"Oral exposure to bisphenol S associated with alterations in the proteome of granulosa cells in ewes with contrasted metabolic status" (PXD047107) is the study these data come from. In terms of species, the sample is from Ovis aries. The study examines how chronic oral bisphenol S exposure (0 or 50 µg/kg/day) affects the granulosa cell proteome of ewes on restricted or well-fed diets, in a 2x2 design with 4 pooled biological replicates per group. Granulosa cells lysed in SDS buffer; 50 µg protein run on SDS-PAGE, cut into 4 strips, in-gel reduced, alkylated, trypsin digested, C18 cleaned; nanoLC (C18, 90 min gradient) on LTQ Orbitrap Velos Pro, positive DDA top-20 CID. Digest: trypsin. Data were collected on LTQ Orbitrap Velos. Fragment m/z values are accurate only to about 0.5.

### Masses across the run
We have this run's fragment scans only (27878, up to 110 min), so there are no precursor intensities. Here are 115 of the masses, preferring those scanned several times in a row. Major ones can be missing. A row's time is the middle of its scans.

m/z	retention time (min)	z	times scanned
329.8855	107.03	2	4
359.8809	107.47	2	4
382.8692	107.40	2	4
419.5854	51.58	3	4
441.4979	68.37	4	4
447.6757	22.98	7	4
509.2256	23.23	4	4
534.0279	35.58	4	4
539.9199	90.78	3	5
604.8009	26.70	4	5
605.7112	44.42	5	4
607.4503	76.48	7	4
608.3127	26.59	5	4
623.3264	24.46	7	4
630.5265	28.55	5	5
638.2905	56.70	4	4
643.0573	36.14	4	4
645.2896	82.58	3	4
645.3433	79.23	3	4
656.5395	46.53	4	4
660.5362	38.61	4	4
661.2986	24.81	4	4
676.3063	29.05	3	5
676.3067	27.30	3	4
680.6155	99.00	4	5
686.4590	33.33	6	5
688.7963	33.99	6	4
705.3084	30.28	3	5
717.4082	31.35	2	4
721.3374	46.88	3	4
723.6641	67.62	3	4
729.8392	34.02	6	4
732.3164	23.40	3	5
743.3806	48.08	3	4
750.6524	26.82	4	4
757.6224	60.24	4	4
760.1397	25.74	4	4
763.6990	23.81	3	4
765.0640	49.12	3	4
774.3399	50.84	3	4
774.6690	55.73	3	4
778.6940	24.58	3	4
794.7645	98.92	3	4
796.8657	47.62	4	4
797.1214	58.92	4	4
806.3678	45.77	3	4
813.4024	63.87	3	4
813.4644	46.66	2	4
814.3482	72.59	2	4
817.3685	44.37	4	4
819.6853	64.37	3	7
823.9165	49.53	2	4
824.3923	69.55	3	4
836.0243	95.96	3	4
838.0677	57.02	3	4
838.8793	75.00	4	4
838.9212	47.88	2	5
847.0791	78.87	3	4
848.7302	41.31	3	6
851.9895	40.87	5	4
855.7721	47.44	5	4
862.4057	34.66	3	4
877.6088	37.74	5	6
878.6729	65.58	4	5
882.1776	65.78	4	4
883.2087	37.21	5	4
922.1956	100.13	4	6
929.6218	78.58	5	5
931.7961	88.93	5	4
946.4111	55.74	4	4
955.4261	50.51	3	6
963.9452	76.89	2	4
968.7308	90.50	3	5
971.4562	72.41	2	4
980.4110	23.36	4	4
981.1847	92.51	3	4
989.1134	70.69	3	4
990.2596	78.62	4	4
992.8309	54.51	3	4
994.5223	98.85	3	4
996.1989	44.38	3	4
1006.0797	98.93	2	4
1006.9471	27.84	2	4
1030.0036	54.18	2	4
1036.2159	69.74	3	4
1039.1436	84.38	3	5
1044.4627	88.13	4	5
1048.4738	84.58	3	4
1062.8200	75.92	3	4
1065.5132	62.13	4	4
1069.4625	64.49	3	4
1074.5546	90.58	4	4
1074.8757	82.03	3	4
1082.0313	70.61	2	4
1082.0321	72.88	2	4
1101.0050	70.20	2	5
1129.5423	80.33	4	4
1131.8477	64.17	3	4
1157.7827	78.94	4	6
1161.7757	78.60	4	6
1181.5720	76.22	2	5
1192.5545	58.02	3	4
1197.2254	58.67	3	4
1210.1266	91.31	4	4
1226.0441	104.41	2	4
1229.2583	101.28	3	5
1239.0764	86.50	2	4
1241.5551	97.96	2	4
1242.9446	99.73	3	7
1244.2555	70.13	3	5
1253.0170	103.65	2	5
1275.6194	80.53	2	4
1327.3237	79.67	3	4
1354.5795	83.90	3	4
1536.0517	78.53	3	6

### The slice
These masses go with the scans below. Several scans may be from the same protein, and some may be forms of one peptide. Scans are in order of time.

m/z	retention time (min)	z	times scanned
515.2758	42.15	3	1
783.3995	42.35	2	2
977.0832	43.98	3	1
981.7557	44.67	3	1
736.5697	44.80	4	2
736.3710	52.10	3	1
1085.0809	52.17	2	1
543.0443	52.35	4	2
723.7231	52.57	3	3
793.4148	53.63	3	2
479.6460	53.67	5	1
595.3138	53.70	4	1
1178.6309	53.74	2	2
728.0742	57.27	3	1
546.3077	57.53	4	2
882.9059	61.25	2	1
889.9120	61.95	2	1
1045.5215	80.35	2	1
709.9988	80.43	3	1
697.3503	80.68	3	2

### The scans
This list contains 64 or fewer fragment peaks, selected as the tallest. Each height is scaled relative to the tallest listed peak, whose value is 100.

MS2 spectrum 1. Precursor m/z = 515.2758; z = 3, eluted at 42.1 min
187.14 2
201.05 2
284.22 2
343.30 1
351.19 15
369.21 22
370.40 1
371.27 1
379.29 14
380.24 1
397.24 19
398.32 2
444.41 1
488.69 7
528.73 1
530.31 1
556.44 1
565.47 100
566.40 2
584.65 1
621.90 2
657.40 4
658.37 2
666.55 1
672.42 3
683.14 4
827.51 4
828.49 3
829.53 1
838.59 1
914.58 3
Best hit: EATIPGHLNSYTIK - 0.90
Source protein: Fibronectin (JEQ12_009821, A0A6P3E1Q0)
What each peak is:
* 201.05 = b2
* 284.22 = b3-18
* 397.24 = b4-18
* 398.32 = b4-18 13C
* 488.69 = y8^2
* 565.47 = y10^2
* 672.42 = y12^2

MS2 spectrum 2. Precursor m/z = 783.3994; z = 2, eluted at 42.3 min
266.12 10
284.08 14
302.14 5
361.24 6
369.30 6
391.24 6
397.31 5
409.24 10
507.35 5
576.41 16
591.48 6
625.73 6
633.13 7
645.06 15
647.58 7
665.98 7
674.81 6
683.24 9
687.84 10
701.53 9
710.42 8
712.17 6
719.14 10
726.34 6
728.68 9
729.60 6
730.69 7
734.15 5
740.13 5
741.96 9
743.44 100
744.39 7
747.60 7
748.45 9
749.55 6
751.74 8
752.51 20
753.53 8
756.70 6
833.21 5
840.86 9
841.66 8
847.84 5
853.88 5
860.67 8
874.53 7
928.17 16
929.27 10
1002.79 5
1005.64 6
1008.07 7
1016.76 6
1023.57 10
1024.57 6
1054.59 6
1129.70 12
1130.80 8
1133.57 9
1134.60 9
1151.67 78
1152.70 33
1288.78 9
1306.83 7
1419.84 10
Best hit: no confident match

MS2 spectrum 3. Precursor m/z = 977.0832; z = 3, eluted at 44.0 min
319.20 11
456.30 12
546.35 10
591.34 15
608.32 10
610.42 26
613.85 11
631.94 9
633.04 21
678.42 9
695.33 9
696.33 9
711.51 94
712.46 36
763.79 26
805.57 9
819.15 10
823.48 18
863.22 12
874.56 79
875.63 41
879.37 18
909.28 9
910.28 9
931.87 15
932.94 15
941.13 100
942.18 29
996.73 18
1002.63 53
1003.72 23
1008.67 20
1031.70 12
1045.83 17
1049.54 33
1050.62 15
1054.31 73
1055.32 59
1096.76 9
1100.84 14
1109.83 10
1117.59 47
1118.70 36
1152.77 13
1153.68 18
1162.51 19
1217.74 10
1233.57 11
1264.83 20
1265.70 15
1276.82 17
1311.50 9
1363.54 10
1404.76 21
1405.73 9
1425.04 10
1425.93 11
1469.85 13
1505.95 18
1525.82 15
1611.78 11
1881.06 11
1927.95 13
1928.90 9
Best hit: GFNC[Carbamidomethyl]ESKPEPEETC[Carbamidomethyl]FDKYTGNTYR - 0.99
Source protein: Fibronectin (JEQ12_009821, A0A6P3E1Q0)
What each peak is:
* 319.20 = b3
* 591.34 = b5-17
* 608.32 = b5
* 610.42 = y5
* 633.04 = y10^2
* 678.42 = b6-17
* 695.33 = b6
* 711.51 = y6
* 712.46 = y6 13C
* 763.79 = y12^2
* 819.15 = y13-18^2
* 823.48 = b7
* 874.56 = y7
* 875.63 = y7 13C
* 909.28 = y22^3
* 941.13 = y15^2
* 996.73 = y16-18^2
* 1002.63 = y8
* 1003.72 = y8 13C
* 1049.54 = b9
* 1050.62 = b9 13C
* 1054.31 = y17^2
* 1117.59 = y9
* 1118.70 = y9 13C
* 1152.77 = y19-18^2
* 1264.83 = y10
* 1265.70 = y10 13C
* 1363.54 = y22^2
* 1404.76 = b12
* 1405.73 = b12 13C
* 1525.82 = y12
* 1881.06 = y15
* 1927.95 = b16
* 1928.90 = b16 13C

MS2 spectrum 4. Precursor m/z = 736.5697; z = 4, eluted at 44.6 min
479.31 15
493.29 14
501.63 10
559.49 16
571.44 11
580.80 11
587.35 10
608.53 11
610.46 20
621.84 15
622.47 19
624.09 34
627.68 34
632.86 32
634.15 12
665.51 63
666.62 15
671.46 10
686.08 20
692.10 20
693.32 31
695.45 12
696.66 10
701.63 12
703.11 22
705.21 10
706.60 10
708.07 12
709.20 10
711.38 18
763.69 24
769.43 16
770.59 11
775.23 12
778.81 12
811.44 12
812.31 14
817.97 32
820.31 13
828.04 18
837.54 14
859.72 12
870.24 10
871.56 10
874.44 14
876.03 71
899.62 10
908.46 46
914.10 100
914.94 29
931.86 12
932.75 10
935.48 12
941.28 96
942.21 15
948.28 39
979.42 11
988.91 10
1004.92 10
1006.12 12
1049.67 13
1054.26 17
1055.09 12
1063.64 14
Against scan 3, this peptide measures about 14.02 Da heavier. The peaks in common include that scan's y5, y6, y7, y10^2, y12^2, y15^2 and y17^2. Shifted by that mass: scan 3's b5 to 622.47, b7 to 837.54, b9 to 1063.64.
Best hit: GFNC[Carbamidomethyl]E[Methyl]SKPEPEETC[Carbamidomethyl]FDKYTGNTYR - 0.55 / GFNC[Carbamidomethyl]ESK[Methyl]PEPEETC[Carbamidomethyl]FDKYTGNTYR - 0.20
The site of the modification is ambiguous.
Source protein: Fibronectin (JEQ12_009821, A0A6P3E1Q0), if the peptide is right
What each peak is for the first candidate:
* 479.31 = b4
* 610.46 = y5
* 622.47 = b5
* 627.68 = y15^3
* 632.86 = y10^2
* 711.38 = y6
* 763.69 = y12^2
* 828.04 = y13^2
* 837.54 = b7
* 874.44 = y7
* 876.03 = y21^3
* 914.10 = b15^2 or y22^3
* 941.28 = y15^2
* 1054.26 = y17^2
* 1063.64 = b9

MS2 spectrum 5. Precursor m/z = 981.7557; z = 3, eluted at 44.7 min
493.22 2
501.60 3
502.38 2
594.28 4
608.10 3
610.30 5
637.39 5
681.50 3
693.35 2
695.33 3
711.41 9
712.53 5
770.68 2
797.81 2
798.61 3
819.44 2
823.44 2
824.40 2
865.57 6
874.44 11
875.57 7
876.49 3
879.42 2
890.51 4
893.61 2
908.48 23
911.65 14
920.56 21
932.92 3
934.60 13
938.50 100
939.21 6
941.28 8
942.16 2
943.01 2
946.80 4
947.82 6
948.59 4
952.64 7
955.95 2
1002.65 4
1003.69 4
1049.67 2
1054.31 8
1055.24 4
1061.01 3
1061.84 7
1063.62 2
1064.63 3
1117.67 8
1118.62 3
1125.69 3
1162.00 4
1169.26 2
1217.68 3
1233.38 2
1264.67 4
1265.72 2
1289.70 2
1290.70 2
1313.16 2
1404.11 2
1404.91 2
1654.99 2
Best hit: no reliable match

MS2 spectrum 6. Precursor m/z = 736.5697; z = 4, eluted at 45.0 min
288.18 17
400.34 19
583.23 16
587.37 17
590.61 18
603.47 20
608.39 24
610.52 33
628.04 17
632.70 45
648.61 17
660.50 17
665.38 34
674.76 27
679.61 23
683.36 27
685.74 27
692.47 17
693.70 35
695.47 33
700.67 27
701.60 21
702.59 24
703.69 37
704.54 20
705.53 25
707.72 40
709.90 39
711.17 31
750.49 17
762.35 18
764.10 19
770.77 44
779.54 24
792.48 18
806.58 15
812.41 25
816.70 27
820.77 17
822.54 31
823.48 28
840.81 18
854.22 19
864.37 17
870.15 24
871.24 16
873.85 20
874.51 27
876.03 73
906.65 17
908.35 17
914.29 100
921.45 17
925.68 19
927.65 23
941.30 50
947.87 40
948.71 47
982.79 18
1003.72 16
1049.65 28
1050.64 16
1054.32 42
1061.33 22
Against scan 3, the neutral mass is about 14.02 Da heavier. The peaks in common include that scan's b5, b6, b9, y5 and y7. Moved by the same mass, divided by the ion's charge: that scan's y12^2 to 770.77, y15^2 to 947.87, y17^2 to 1061.33.
Best hit: GFNC[Carbamidomethyl]ESKPEPEETC[Propionamide]FDKYTGNTYR - 0.70
Source protein: Fibronectin (JEQ12_009821, A0A6P3E1Q0), if the peptide is right
What each peak is:
* 608.39 = b5
* 610.52 = y5
* 632.70 = y15^3
* 695.47 = b6
* 770.77 = y12^2
* 822.54 = y20^3
* 840.81 = b14^2
* 874.51 = y7
* 876.03 = y21^3
* 914.29 = b15^2
* 947.87 = y15^2
* 1049.65 = b9
* 1050.64 = b9 13C
* 1061.33 = y17^2

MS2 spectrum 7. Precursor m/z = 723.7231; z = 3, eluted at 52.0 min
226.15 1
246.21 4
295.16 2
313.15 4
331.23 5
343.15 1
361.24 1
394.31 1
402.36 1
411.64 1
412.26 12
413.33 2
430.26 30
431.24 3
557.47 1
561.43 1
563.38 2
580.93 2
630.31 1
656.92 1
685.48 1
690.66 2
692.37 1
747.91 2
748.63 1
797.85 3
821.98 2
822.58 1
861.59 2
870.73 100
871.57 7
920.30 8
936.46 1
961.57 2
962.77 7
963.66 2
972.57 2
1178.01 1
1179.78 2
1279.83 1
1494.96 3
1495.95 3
Best hit: SDKVPPPRDLQFVEVTDVK - 0.99
Source protein: Fibronectin (JEQ12_009821, A0A6P3E1Q0)
What each peak is:
* 246.21 = y2
* 313.15 = b3-18
* 331.23 = b3
* 412.26 = b4-18 or b11^3
* 430.26 = b4
* 431.24 = b4 13C
* 861.59 = y15-18^2
* 870.73 = y15^2
* 920.30 = y16^2
* 962.77 = b17^2

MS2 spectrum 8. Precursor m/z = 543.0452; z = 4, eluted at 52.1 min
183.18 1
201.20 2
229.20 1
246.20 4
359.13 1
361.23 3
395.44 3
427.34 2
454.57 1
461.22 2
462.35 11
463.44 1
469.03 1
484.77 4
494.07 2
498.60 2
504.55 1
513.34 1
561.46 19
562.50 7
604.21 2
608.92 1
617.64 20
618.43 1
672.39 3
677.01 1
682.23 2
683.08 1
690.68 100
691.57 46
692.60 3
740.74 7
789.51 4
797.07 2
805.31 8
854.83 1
Best hit: SDKVPPPRDLQFVEVTDVK - 0.90
Source protein: Fibronectin (JEQ12_009821, A0A6P3E1Q0)
What each peak is:
* 246.20 = y2
* 395.44 = y7^2
* 462.35 = y4
* 463.44 = y4 13C
* 494.07 = b13^3
* 561.46 = y5
* 562.50 = y5 13C
* 617.64 = b11^2
* 672.39 = y6-18
* 690.68 = y6 or b12^2
* 740.74 = b13^2
* 789.51 = y7
* 805.31 = b14^2

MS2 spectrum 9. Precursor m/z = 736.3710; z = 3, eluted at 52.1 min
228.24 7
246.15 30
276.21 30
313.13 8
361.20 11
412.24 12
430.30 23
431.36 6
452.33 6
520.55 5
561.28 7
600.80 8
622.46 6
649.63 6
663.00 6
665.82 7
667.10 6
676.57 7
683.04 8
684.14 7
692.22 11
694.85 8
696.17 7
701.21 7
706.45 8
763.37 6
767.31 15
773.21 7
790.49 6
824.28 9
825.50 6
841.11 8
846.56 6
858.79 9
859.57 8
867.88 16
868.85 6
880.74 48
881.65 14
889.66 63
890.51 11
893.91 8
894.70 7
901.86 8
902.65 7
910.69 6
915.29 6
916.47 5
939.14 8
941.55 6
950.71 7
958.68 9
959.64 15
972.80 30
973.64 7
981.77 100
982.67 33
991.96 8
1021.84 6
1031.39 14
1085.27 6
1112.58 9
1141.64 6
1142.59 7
Relative to scan 8, the neutral mass is about 37.94 Da heavier. The peaks in common include that scan's y2 and y5. Shifted by that mass, divided by the ion's charge: that scan's b14^2 to 824.28.
Best hit: SDKVPPPRDLQFVEVTDVK, carrying a calcium ion in place of two protons (+37.947 Da) at an undetermined site - 0.90
Source protein: Fibronectin (JEQ12_009821, A0A6P3E1Q0)
What each peak is:
* 228.24 = y2-18
* 246.15 = y2
* 361.20 = y3
* 412.24 = b4-18
* 430.30 = b4
* 431.36 = b4 13C
* 561.28 = y5
* 665.82 = y11^2
* 824.28 = b14^2
* 841.11 = y14^2
* 889.66 = y15^2
* 939.14 = y16^2
* 972.80 = b17-18^2 or b17-17^2
* 981.77 = b17^2
* 1031.39 = b18^2

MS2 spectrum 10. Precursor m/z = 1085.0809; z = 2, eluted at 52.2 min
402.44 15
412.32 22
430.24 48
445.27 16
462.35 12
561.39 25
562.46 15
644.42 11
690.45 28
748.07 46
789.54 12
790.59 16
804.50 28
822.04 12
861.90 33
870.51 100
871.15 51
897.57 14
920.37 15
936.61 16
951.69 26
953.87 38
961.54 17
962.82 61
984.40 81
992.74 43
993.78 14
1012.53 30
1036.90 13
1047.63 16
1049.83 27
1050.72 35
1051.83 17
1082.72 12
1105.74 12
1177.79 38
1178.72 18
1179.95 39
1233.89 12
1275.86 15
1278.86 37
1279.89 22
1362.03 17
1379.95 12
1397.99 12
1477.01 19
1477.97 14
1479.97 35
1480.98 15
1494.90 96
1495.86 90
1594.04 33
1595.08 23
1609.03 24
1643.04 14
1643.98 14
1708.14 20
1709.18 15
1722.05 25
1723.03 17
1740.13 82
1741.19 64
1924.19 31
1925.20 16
The same neutral mass as scan 7, at another charge and at about the same time. Recurring here: scan 7's b4, b17^2, y15^2 and y16^2.
Best hit: SDKVPPPRDLQFVEVTDVK - 0.99
Source protein: Fibronectin (JEQ12_009821, A0A6P3E1Q0)
What each peak is:
* 402.44 = a4
* 412.32 = b4-18
* 430.24 = b4
* 445.27 = y4-17
* 462.35 = y4
* 561.39 = y5
* 690.45 = y6
* 789.54 = y7
* 822.04 = y14^2
* 870.51 = y15^2
* 920.37 = y16^2
* 936.61 = y8
* 962.82 = b17^2
* 984.40 = y17^2
* 992.74 = b9
* 993.78 = b9 13C
* 1047.63 = y9-17
* 1105.74 = b10
* 1177.79 = y10
* 1178.72 = y10 13C
* 1233.89 = b11
* 1275.86 = y11-17
* 1479.97 = b13
* 1480.98 = b13 13C
* 1609.03 = b14
* 1643.04 = y14
* 1643.98 = y14 13C
* 1708.14 = b15
* 1709.18 = b15 13C
* 1722.05 = y15-18
* 1723.03 = y15-18 13C
* 1740.13 = y15
* 1741.19 = y15 13C
* 1924.19 = b17
* 1925.20 = b17 13C

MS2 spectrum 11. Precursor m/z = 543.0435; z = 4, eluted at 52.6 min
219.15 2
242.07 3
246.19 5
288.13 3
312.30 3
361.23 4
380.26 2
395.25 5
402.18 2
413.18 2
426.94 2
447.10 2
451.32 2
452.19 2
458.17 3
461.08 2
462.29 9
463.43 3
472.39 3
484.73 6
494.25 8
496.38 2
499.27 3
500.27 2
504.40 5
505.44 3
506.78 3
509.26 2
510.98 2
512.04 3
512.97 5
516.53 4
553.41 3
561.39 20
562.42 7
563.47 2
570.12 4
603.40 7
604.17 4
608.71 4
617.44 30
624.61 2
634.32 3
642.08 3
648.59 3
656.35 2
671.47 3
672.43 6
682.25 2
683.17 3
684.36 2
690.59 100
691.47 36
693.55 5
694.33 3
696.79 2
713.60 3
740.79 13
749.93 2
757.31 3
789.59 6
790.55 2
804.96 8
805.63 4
Same precursor as scan 8. The peaks in common include that scan's b11^2, b13^2, b13^3, y2, y4 and y5.
Best hit: SDKVPPPRDLQFVEVTDVK - 0.99
Source protein: Fibronectin (JEQ12_009821, A0A6P3E1Q0)
What each peak is:
* 246.19 = y2
* 462.29 = y4
* 463.43 = y4 13C
* 494.25 = b13^3
* 561.39 = y5
* 562.42 = y5 13C
* 617.44 = b11^2
* 672.43 = y6-18
* 690.59 = y6 or b12^2
* 740.79 = b13^2

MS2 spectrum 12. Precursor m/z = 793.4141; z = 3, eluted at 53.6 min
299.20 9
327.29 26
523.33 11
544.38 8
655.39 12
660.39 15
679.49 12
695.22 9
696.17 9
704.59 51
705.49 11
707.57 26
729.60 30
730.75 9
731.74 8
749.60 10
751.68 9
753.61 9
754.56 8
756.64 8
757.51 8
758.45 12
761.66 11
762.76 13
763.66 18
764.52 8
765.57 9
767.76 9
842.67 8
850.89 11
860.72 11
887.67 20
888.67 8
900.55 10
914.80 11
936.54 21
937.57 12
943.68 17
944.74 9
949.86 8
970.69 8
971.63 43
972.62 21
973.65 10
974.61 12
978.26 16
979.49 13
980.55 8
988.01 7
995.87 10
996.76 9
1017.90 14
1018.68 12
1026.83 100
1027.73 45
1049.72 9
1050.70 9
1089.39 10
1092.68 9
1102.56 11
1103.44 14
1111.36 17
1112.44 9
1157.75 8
Best hit: unidentified

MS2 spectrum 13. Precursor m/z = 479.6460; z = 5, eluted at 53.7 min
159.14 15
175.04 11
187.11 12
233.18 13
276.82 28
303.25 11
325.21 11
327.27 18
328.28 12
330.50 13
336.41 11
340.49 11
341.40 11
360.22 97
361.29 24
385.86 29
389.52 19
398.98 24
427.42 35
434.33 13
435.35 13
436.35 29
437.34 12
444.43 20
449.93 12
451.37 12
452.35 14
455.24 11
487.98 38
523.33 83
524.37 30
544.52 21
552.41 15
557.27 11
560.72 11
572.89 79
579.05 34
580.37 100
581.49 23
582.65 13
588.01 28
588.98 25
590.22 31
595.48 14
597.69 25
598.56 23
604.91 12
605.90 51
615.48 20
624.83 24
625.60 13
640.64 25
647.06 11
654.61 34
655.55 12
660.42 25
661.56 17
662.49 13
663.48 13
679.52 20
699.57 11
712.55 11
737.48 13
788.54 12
Best hit: GLRPGVVYEGQLISVQHYGQR, carrying a calcium ion in place of two protons (+37.947 Da) at an undetermined site - 0.90
Source protein: Fibronectin (JEQ12_009821, A0A6P3E1Q0)
What each peak is:
* 175.04 = y1
* 303.25 = y2
* 327.27 = b3
* 340.49 = b7^2
* 360.22 = y3
* 361.29 = y3 13C
* 487.98 = y8^2
* 523.33 = y4
* 524.37 = y4 13C
* 572.89 = y14^3
* 580.37 = b6
* 581.49 = b6 13C
* 605.90 = y15^3
* 654.61 = b12^2
* 660.42 = y5
* 679.52 = b7
* 788.54 = y6

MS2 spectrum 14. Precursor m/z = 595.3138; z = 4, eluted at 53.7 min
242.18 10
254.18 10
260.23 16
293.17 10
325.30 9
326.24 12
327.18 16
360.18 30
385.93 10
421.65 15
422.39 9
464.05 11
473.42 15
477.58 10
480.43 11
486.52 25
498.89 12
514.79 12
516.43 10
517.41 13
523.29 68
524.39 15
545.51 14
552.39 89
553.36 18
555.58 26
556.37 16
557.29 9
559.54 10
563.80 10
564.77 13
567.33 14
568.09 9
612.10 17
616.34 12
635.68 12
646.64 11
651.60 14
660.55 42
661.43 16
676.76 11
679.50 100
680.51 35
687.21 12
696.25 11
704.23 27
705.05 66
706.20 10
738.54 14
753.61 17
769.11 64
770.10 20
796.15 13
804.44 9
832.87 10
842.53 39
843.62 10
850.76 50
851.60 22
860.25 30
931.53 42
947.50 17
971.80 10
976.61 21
Best hit: unknown

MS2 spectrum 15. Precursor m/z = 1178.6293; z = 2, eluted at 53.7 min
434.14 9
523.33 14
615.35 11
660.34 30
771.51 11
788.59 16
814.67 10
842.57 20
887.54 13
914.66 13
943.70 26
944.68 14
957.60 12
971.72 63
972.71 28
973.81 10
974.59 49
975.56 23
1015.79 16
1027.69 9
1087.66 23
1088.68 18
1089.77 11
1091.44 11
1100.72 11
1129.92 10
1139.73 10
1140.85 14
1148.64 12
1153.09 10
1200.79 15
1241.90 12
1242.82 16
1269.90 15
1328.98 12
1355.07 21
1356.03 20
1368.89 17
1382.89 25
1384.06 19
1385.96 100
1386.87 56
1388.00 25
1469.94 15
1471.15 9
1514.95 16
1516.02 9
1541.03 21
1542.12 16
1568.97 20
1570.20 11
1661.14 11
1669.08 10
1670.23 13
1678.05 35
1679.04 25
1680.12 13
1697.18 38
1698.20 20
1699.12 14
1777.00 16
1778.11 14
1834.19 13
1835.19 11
Relative to scan 13, the neutral mass is about 37.95 Da lighter. Shared peaks include scan 13's y4, y5 and y6.
Best hit: GLRPGVVYEGQLISVQHYGQR - 0.99
Source protein: Fibronectin (JEQ12_009821, A0A6P3E1Q0)
What each peak is:
* 523.33 = y4
* 660.34 = y5
* 771.51 = y6-17
* 788.59 = y6
* 814.67 = a8
* 842.57 = b8
* 887.54 = y7
* 943.70 = a9
* 957.60 = y8-17
* 971.72 = b9
* 972.71 = b9 13C
* 974.59 = y8
* 975.56 = y8 13C
* 1015.79 = y18^2
* 1087.66 = y9
* 1088.68 = y9 13C
* 1139.73 = b11-17
* 1200.79 = y10
* 1269.90 = b12
* 1328.98 = y11
* 1368.89 = y12-17
* 1382.89 = b13
* 1384.06 = b13 13C
* 1385.96 = y12
* 1386.87 = y12 13C
* 1469.94 = b14
* 1514.95 = y13
* 1516.02 = y13 13C
* 1568.97 = b15
* 1678.05 = y14
* 1697.18 = b16
* 1698.20 = b16 13C
* 1777.00 = y15
* 1778.11 = y15 13C
* 1834.19 = b17
* 1835.19 = b17 13C

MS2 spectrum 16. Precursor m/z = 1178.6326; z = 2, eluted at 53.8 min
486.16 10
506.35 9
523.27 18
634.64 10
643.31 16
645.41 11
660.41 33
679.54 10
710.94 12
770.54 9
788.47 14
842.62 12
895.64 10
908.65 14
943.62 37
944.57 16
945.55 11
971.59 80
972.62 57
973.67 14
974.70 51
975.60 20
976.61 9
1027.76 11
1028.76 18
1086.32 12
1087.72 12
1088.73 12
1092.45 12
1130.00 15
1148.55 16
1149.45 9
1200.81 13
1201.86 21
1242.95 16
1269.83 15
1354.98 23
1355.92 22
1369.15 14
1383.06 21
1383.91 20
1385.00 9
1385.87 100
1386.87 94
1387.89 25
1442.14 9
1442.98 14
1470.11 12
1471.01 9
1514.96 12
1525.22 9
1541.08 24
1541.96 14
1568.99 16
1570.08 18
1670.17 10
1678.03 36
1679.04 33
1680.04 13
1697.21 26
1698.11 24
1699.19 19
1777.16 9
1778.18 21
The same precursor as scan 15 and at about the same time. Recurring here: scan 15's y6, y8, y9, y10, y12, y13, y14 and y15.
Best hit: GLRPGVVYEGQLISVQHYGQR - 0.99
Source protein: Fibronectin (JEQ12_009821, A0A6P3E1Q0)
What each peak is:
* 523.27 = y4
* 660.41 = y5
* 679.54 = b7
* 770.54 = y6-18
* 788.47 = y6
* 842.62 = b8
* 943.62 = a9
* 971.59 = b9
* 972.62 = b9 13C
* 974.70 = y8
* 975.60 = y8 13C
* 1028.76 = b10
* 1087.72 = y9
* 1200.81 = y10
* 1269.83 = b12
* 1383.06 = b13
* 1383.91 = b13 13C
* 1385.87 = y12
* 1386.87 = y12 13C
* 1470.11 = b14
* 1471.01 = b14 13C
* 1514.96 = y13
* 1568.99 = b15
* 1570.08 = b15 13C
* 1678.03 = y14
* 1679.04 = y14 13C
* 1697.21 = b16
* 1698.11 = b16 13C
* 1777.16 = y15

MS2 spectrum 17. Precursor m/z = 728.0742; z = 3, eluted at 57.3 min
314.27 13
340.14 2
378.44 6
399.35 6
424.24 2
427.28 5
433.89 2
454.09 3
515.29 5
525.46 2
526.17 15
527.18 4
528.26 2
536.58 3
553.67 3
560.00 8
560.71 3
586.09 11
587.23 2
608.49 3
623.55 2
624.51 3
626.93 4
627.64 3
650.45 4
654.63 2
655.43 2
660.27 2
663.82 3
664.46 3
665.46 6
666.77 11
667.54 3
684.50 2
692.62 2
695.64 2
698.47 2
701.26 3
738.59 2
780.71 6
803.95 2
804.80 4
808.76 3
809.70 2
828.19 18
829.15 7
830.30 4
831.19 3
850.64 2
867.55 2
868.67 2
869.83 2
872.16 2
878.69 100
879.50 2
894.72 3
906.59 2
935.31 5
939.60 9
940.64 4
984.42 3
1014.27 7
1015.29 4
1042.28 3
Best hit: VDVIPVNLPGEHGQRLPVSR - 0.90
Source protein: Fibronectin (JEQ12_009821, A0A6P3E1Q0)
What each peak is:
* 314.27 = b3
* 427.28 = b4
* 586.09 = y16^3
* 666.77 = y12^2
* 850.64 = b8
* 878.69 = y16^2

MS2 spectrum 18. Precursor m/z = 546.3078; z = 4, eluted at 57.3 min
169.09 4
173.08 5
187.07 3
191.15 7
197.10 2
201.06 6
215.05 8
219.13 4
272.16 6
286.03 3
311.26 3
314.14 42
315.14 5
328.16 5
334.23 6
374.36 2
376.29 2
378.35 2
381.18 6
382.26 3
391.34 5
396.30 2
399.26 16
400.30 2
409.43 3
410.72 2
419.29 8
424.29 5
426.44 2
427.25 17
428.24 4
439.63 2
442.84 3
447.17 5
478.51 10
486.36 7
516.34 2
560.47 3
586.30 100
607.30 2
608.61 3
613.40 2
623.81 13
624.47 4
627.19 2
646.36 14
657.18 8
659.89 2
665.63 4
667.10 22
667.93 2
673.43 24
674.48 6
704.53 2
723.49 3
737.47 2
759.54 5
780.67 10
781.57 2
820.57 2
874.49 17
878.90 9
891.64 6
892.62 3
The same neutral mass as scan 17, at another charge and at about the same time. The peaks in common include that scan's b3, b4, y12^2, y16^2 and y16^3.
Best hit: VDVIPVNLPGEHGQRLPVSR - 0.90
Source protein: Fibronectin (JEQ12_009821, A0A6P3E1Q0)
What each peak is:
* 187.07 = a2
* 215.05 = b2
* 314.14 = b3
* 399.26 = a4
* 427.25 = b4
* 586.30 = y16^3
* 623.81 = y17^3
* 667.10 = y12^2
* 723.49 = y13^2
* 737.47 = b7
* 780.67 = y14^2
* 878.90 = y16^2

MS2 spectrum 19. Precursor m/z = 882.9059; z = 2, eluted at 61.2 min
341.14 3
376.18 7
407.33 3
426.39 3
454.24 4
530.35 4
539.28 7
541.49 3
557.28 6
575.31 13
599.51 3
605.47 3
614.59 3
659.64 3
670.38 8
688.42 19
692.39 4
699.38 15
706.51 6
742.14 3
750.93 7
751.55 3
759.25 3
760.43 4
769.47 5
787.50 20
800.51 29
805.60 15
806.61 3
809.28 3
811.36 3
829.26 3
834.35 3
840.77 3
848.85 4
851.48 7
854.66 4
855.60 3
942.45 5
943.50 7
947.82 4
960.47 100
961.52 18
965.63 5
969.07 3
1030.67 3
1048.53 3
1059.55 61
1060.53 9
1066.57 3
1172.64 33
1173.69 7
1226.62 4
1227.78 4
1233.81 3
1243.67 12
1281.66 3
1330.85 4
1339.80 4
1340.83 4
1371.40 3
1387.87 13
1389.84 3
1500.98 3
Best hit: TYLGSALVC[Carbamidomethyl]TC[Carbamidomethyl]YGGSR - 0.99
Source protein: Fibronectin (JEQ12_009821, A0A6P3E1Q0)
What each peak is:
* 376.18 = y4
* 407.33 = a4
* 530.35 = y9^2
* 539.28 = y5
* 575.31 = b6-18
* 688.42 = b7-18
* 699.38 = y6
* 706.51 = b7
* 750.93 = y14^2
* 787.50 = b8-18
* 800.51 = y7
* 805.60 = b8
* 806.61 = b8 13C
* 942.45 = y8-18
* 943.50 = y8-17
* 960.47 = y8
* 961.52 = y8 13C
* 965.63 = b9
* 1048.53 = b10-18
* 1059.55 = y9
* 1060.53 = y9 13C
* 1066.57 = b10
* 1172.64 = y10
* 1173.69 = y10 13C
* 1243.67 = y11
* 1387.87 = y13
* 1389.84 = b12

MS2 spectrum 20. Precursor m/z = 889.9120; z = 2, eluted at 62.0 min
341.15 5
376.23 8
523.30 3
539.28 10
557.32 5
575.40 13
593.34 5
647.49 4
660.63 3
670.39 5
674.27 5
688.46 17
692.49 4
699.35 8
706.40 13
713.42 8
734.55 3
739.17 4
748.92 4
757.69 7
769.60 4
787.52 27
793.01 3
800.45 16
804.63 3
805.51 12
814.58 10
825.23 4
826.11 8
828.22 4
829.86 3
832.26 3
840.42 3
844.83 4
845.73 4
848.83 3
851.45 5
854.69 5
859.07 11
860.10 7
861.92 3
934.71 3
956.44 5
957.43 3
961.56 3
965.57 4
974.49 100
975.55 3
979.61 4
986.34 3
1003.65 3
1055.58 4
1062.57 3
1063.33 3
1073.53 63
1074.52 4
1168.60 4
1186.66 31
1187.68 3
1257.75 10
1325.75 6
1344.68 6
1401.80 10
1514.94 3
Against scan 19, the neutral mass is about 14.01 Da heavier. The peaks in common include scan 19's b7, b8, b9, y4 and y5. Moved by the same mass: that scan's y6 to 713.42, y7 to 814.58, y8 to 974.49, y9 to 1073.53, y10 to 1186.66.
Best hit: TYLGSALVC[Carbamidomethyl]TC[Propionamide]YGGSR - 0.90
Source protein: Fibronectin (JEQ12_009821, A0A6P3E1Q0)
What each peak is:
* 376.23 = y4
* 539.28 = y5
* 575.40 = b6-18
* 593.34 = b6
* 688.46 = b7-18
* 706.40 = b7
* 713.42 = y6
* 787.52 = b8-18
* 805.51 = b8
* 814.58 = y7
* 956.44 = y8-18
* 965.57 = b9
* 974.49 = y8
* 975.55 = y8 13C
* 1055.58 = y9-18
* 1073.53 = y9
* 1074.52 = y9 13C
* 1168.60 = y10-18
* 1186.66 = y10
* 1187.68 = y10 13C
* 1257.75 = y11
* 1344.68 = y12
* 1401.80 = y13

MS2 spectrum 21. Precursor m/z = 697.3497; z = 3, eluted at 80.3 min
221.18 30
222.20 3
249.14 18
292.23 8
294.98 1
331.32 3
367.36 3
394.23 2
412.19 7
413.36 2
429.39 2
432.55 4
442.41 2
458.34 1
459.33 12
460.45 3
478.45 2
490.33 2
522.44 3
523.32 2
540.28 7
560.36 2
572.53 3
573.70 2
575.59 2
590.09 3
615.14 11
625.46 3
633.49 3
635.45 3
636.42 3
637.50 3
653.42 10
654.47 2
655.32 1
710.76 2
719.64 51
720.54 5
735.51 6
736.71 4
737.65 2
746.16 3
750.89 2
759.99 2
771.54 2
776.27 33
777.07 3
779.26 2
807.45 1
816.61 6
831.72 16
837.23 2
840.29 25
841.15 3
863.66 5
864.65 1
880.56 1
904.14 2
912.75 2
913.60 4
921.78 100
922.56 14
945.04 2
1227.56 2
Best hit: TFYQIGDSWEKYLQGVR - 0.99
Source protein: Fibronectin (JEQ12_009821, A0A6P3E1Q0)
What each peak is:
* 221.18 = a2
* 249.14 = b2
* 331.32 = y3
* 412.19 = b3
* 413.36 = b3 13C
* 432.55 = y7^2
* 459.33 = y4
* 460.45 = y4 13C
* 540.28 = b4
* 572.53 = y5
* 590.09 = y9^2
* 615.14 = y15^3
* 633.49 = y10^2
* 635.45 = b5-18
* 636.42 = b5-17
* 653.42 = b5
* 654.47 = b5 13C
* 719.64 = y12^2
* 735.51 = y6
* 750.89 = b12-18^2
* 776.27 = y13^2
* 816.61 = b13^2
* 831.72 = y14-17^2
* 840.29 = y14^2
* 863.66 = y7
* 864.65 = y7 13C
* 921.78 = y15^2
* 1227.56 = b10

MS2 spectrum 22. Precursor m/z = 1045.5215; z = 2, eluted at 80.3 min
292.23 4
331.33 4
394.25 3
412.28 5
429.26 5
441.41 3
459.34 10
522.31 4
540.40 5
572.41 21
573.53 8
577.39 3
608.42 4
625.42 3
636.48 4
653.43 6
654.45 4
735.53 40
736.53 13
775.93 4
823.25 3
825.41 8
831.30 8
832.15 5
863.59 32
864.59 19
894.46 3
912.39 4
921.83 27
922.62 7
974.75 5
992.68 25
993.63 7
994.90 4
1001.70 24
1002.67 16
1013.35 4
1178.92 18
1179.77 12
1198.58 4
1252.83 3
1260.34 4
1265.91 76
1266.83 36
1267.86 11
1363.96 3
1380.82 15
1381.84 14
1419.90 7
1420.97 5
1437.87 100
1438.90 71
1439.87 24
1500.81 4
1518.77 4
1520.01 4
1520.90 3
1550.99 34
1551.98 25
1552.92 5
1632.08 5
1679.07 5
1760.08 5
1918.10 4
Same neutral mass as scan 21, in a different charge state and at about the same time. Recurring here: scan 21's b5, y3, y4, y5, y6, y7, y13^2 and y15^2.
Best hit: TFYQIGDSWEKYLQGVR - 0.99
Source protein: Fibronectin (JEQ12_009821, A0A6P3E1Q0)
What each peak is:
* 331.33 = y3
* 394.25 = b3-18
* 412.28 = b3
* 441.41 = y4-18
* 459.34 = y4
* 522.31 = b4-18
* 540.40 = b4
* 572.41 = y5
* 573.53 = y5 13C
* 625.42 = a5
* 636.48 = b5-17
* 653.43 = b5
* 735.53 = y6
* 736.53 = y6 13C
* 775.93 = y13^2
* 825.41 = b7
* 831.30 = y14-18^2
* 863.59 = y7
* 864.59 = y7 13C
* 894.46 = b8-18
* 912.39 = b8
* 921.83 = y15^2
* 974.75 = y8-18
* 992.68 = y8
* 993.63 = y8 13C
* 1178.92 = y9
* 1179.77 = y9 13C
* 1265.91 = y10
* 1266.83 = y10 13C
* 1380.82 = y11
* 1381.84 = y11 13C
* 1419.90 = y12-18
* 1420.97 = y12-18 13C
* 1437.87 = y12
* 1438.90 = y12 13C
* 1500.81 = b12-18
* 1518.77 = b12
* 1550.99 = y13
* 1551.98 = y13 13C
* 1632.08 = b13
* 1679.07 = y14
* 1760.08 = b14

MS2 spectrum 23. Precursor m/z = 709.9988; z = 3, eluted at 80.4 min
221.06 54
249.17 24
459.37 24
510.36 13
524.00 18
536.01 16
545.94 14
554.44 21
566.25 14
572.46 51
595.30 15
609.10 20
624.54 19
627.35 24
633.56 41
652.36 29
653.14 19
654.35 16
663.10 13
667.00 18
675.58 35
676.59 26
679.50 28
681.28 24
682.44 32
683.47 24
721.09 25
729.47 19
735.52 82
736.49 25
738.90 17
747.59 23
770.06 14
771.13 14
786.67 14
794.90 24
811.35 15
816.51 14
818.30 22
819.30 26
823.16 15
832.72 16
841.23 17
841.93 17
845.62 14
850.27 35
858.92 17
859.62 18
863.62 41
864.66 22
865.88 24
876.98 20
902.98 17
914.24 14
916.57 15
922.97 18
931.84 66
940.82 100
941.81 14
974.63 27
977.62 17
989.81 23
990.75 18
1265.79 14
Relative to scan 22, this peptide measures about 37.95 Da heavier. Recurring here: that scan's y4, y5, y6 and y7. Shifted by that mass, divided by the ion's charge: scan 22's y13^2 to 794.90, y15^2 to 940.82.
Best hit: TFYQIGDSWEKYLQGVR plus a calcium ion in place of two protons (+37.947 Da), site not determined - 0.90
Source protein: Fibronectin (JEQ12_009821, A0A6P3E1Q0)
What each peak is:
* 249.17 = b2
* 459.37 = y4
* 554.44 = y5-18
* 572.46 = y5
* 609.10 = y9^2
* 624.54 = b10-18^2
* 633.56 = b10^2
* 652.36 = y10^2
* 682.44 = a6
* 735.52 = y6
* 736.49 = y6 13C
* 770.06 = b12-18^2
* 794.90 = y13^2
* 845.62 = y7-18
* 858.92 = y14^2
* 863.62 = y7
* 864.66 = y7 13C
* 940.82 = y15^2
* 977.62 = b16^2

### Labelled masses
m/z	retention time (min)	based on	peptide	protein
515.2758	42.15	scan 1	EATIPGHLNSYTIK	Fibronectin (A0A6P3E1Q0)
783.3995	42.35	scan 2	unknown	-
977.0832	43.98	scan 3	GFNC[Carbamidomethyl]ESKPEPEETC[Carbamidomethyl]FDKYTGNTYR	Fibronectin (A0A6P3E1Q0)
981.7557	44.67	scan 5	unknown	-
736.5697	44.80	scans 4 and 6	GFNC[Carbamidomethyl]ESKPEPEETC[Propionamide]FDKYTGNTYR (uncertain)	Fibronectin (A0A6P3E1Q0), if the peptide is right
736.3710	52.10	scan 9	SDKVPPPRDLQFVEVTDVK, carrying a calcium ion in place of two protons (+37.947 Da) at an undetermined site	Fibronectin (A0A6P3E1Q0)
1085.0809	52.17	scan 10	SDKVPPPRDLQFVEVTDVK	Fibronectin (A0A6P3E1Q0)
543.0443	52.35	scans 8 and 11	SDKVPPPRDLQFVEVTDVK	Fibronectin (A0A6P3E1Q0)
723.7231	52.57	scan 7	SDKVPPPRDLQFVEVTDVK	Fibronectin (A0A6P3E1Q0)
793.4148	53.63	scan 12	unknown	-
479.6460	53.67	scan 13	GLRPGVVYEGQLISVQHYGQR + a calcium ion in place of two protons (+37.947 Da) (site open)	Fibronectin (A0A6P3E1Q0)
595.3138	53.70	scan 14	unknown	-
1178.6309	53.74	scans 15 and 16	GLRPGVVYEGQLISVQHYGQR	Fibronectin (A0A6P3E1Q0)
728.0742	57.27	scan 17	VDVIPVNLPGEHGQRLPVSR	Fibronectin (A0A6P3E1Q0)
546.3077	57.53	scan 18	VDVIPVNLPGEHGQRLPVSR	Fibronectin (A0A6P3E1Q0)
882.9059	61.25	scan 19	TYLGSALVC[Carbamidomethyl]TC[Carbamidomethyl]YGGSR	Fibronectin (A0A6P3E1Q0)
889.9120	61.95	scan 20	TYLGSALVC[Carbamidomethyl]TC[Propionamide]YGGSR	Fibronectin (A0A6P3E1Q0)
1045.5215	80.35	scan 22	TFYQIGDSWEKYLQGVR	Fibronectin (A0A6P3E1Q0)
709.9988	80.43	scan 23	TFYQIGDSWEKYLQGVR, carrying a calcium ion in place of two protons (+37.947 Da) at an undetermined site	Fibronectin (A0A6P3E1Q0)
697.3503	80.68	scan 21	TFYQIGDSWEKYLQGVR	Fibronectin (A0A6P3E1Q0)

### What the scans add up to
- Scans 1, 3, 7, 8, 9, 10, 11, 13, 15, 16, 17, 18, 19, 20, 21, 22 and 23: 7 peptides of Fibronectin (JEQ12_009821, A0A6P3E1Q0). These scans cover residues 69-108, 569-585, 657-691, 905-923 and 940-959 of its 2297 residues. Scans 4 and 6 may belong here too.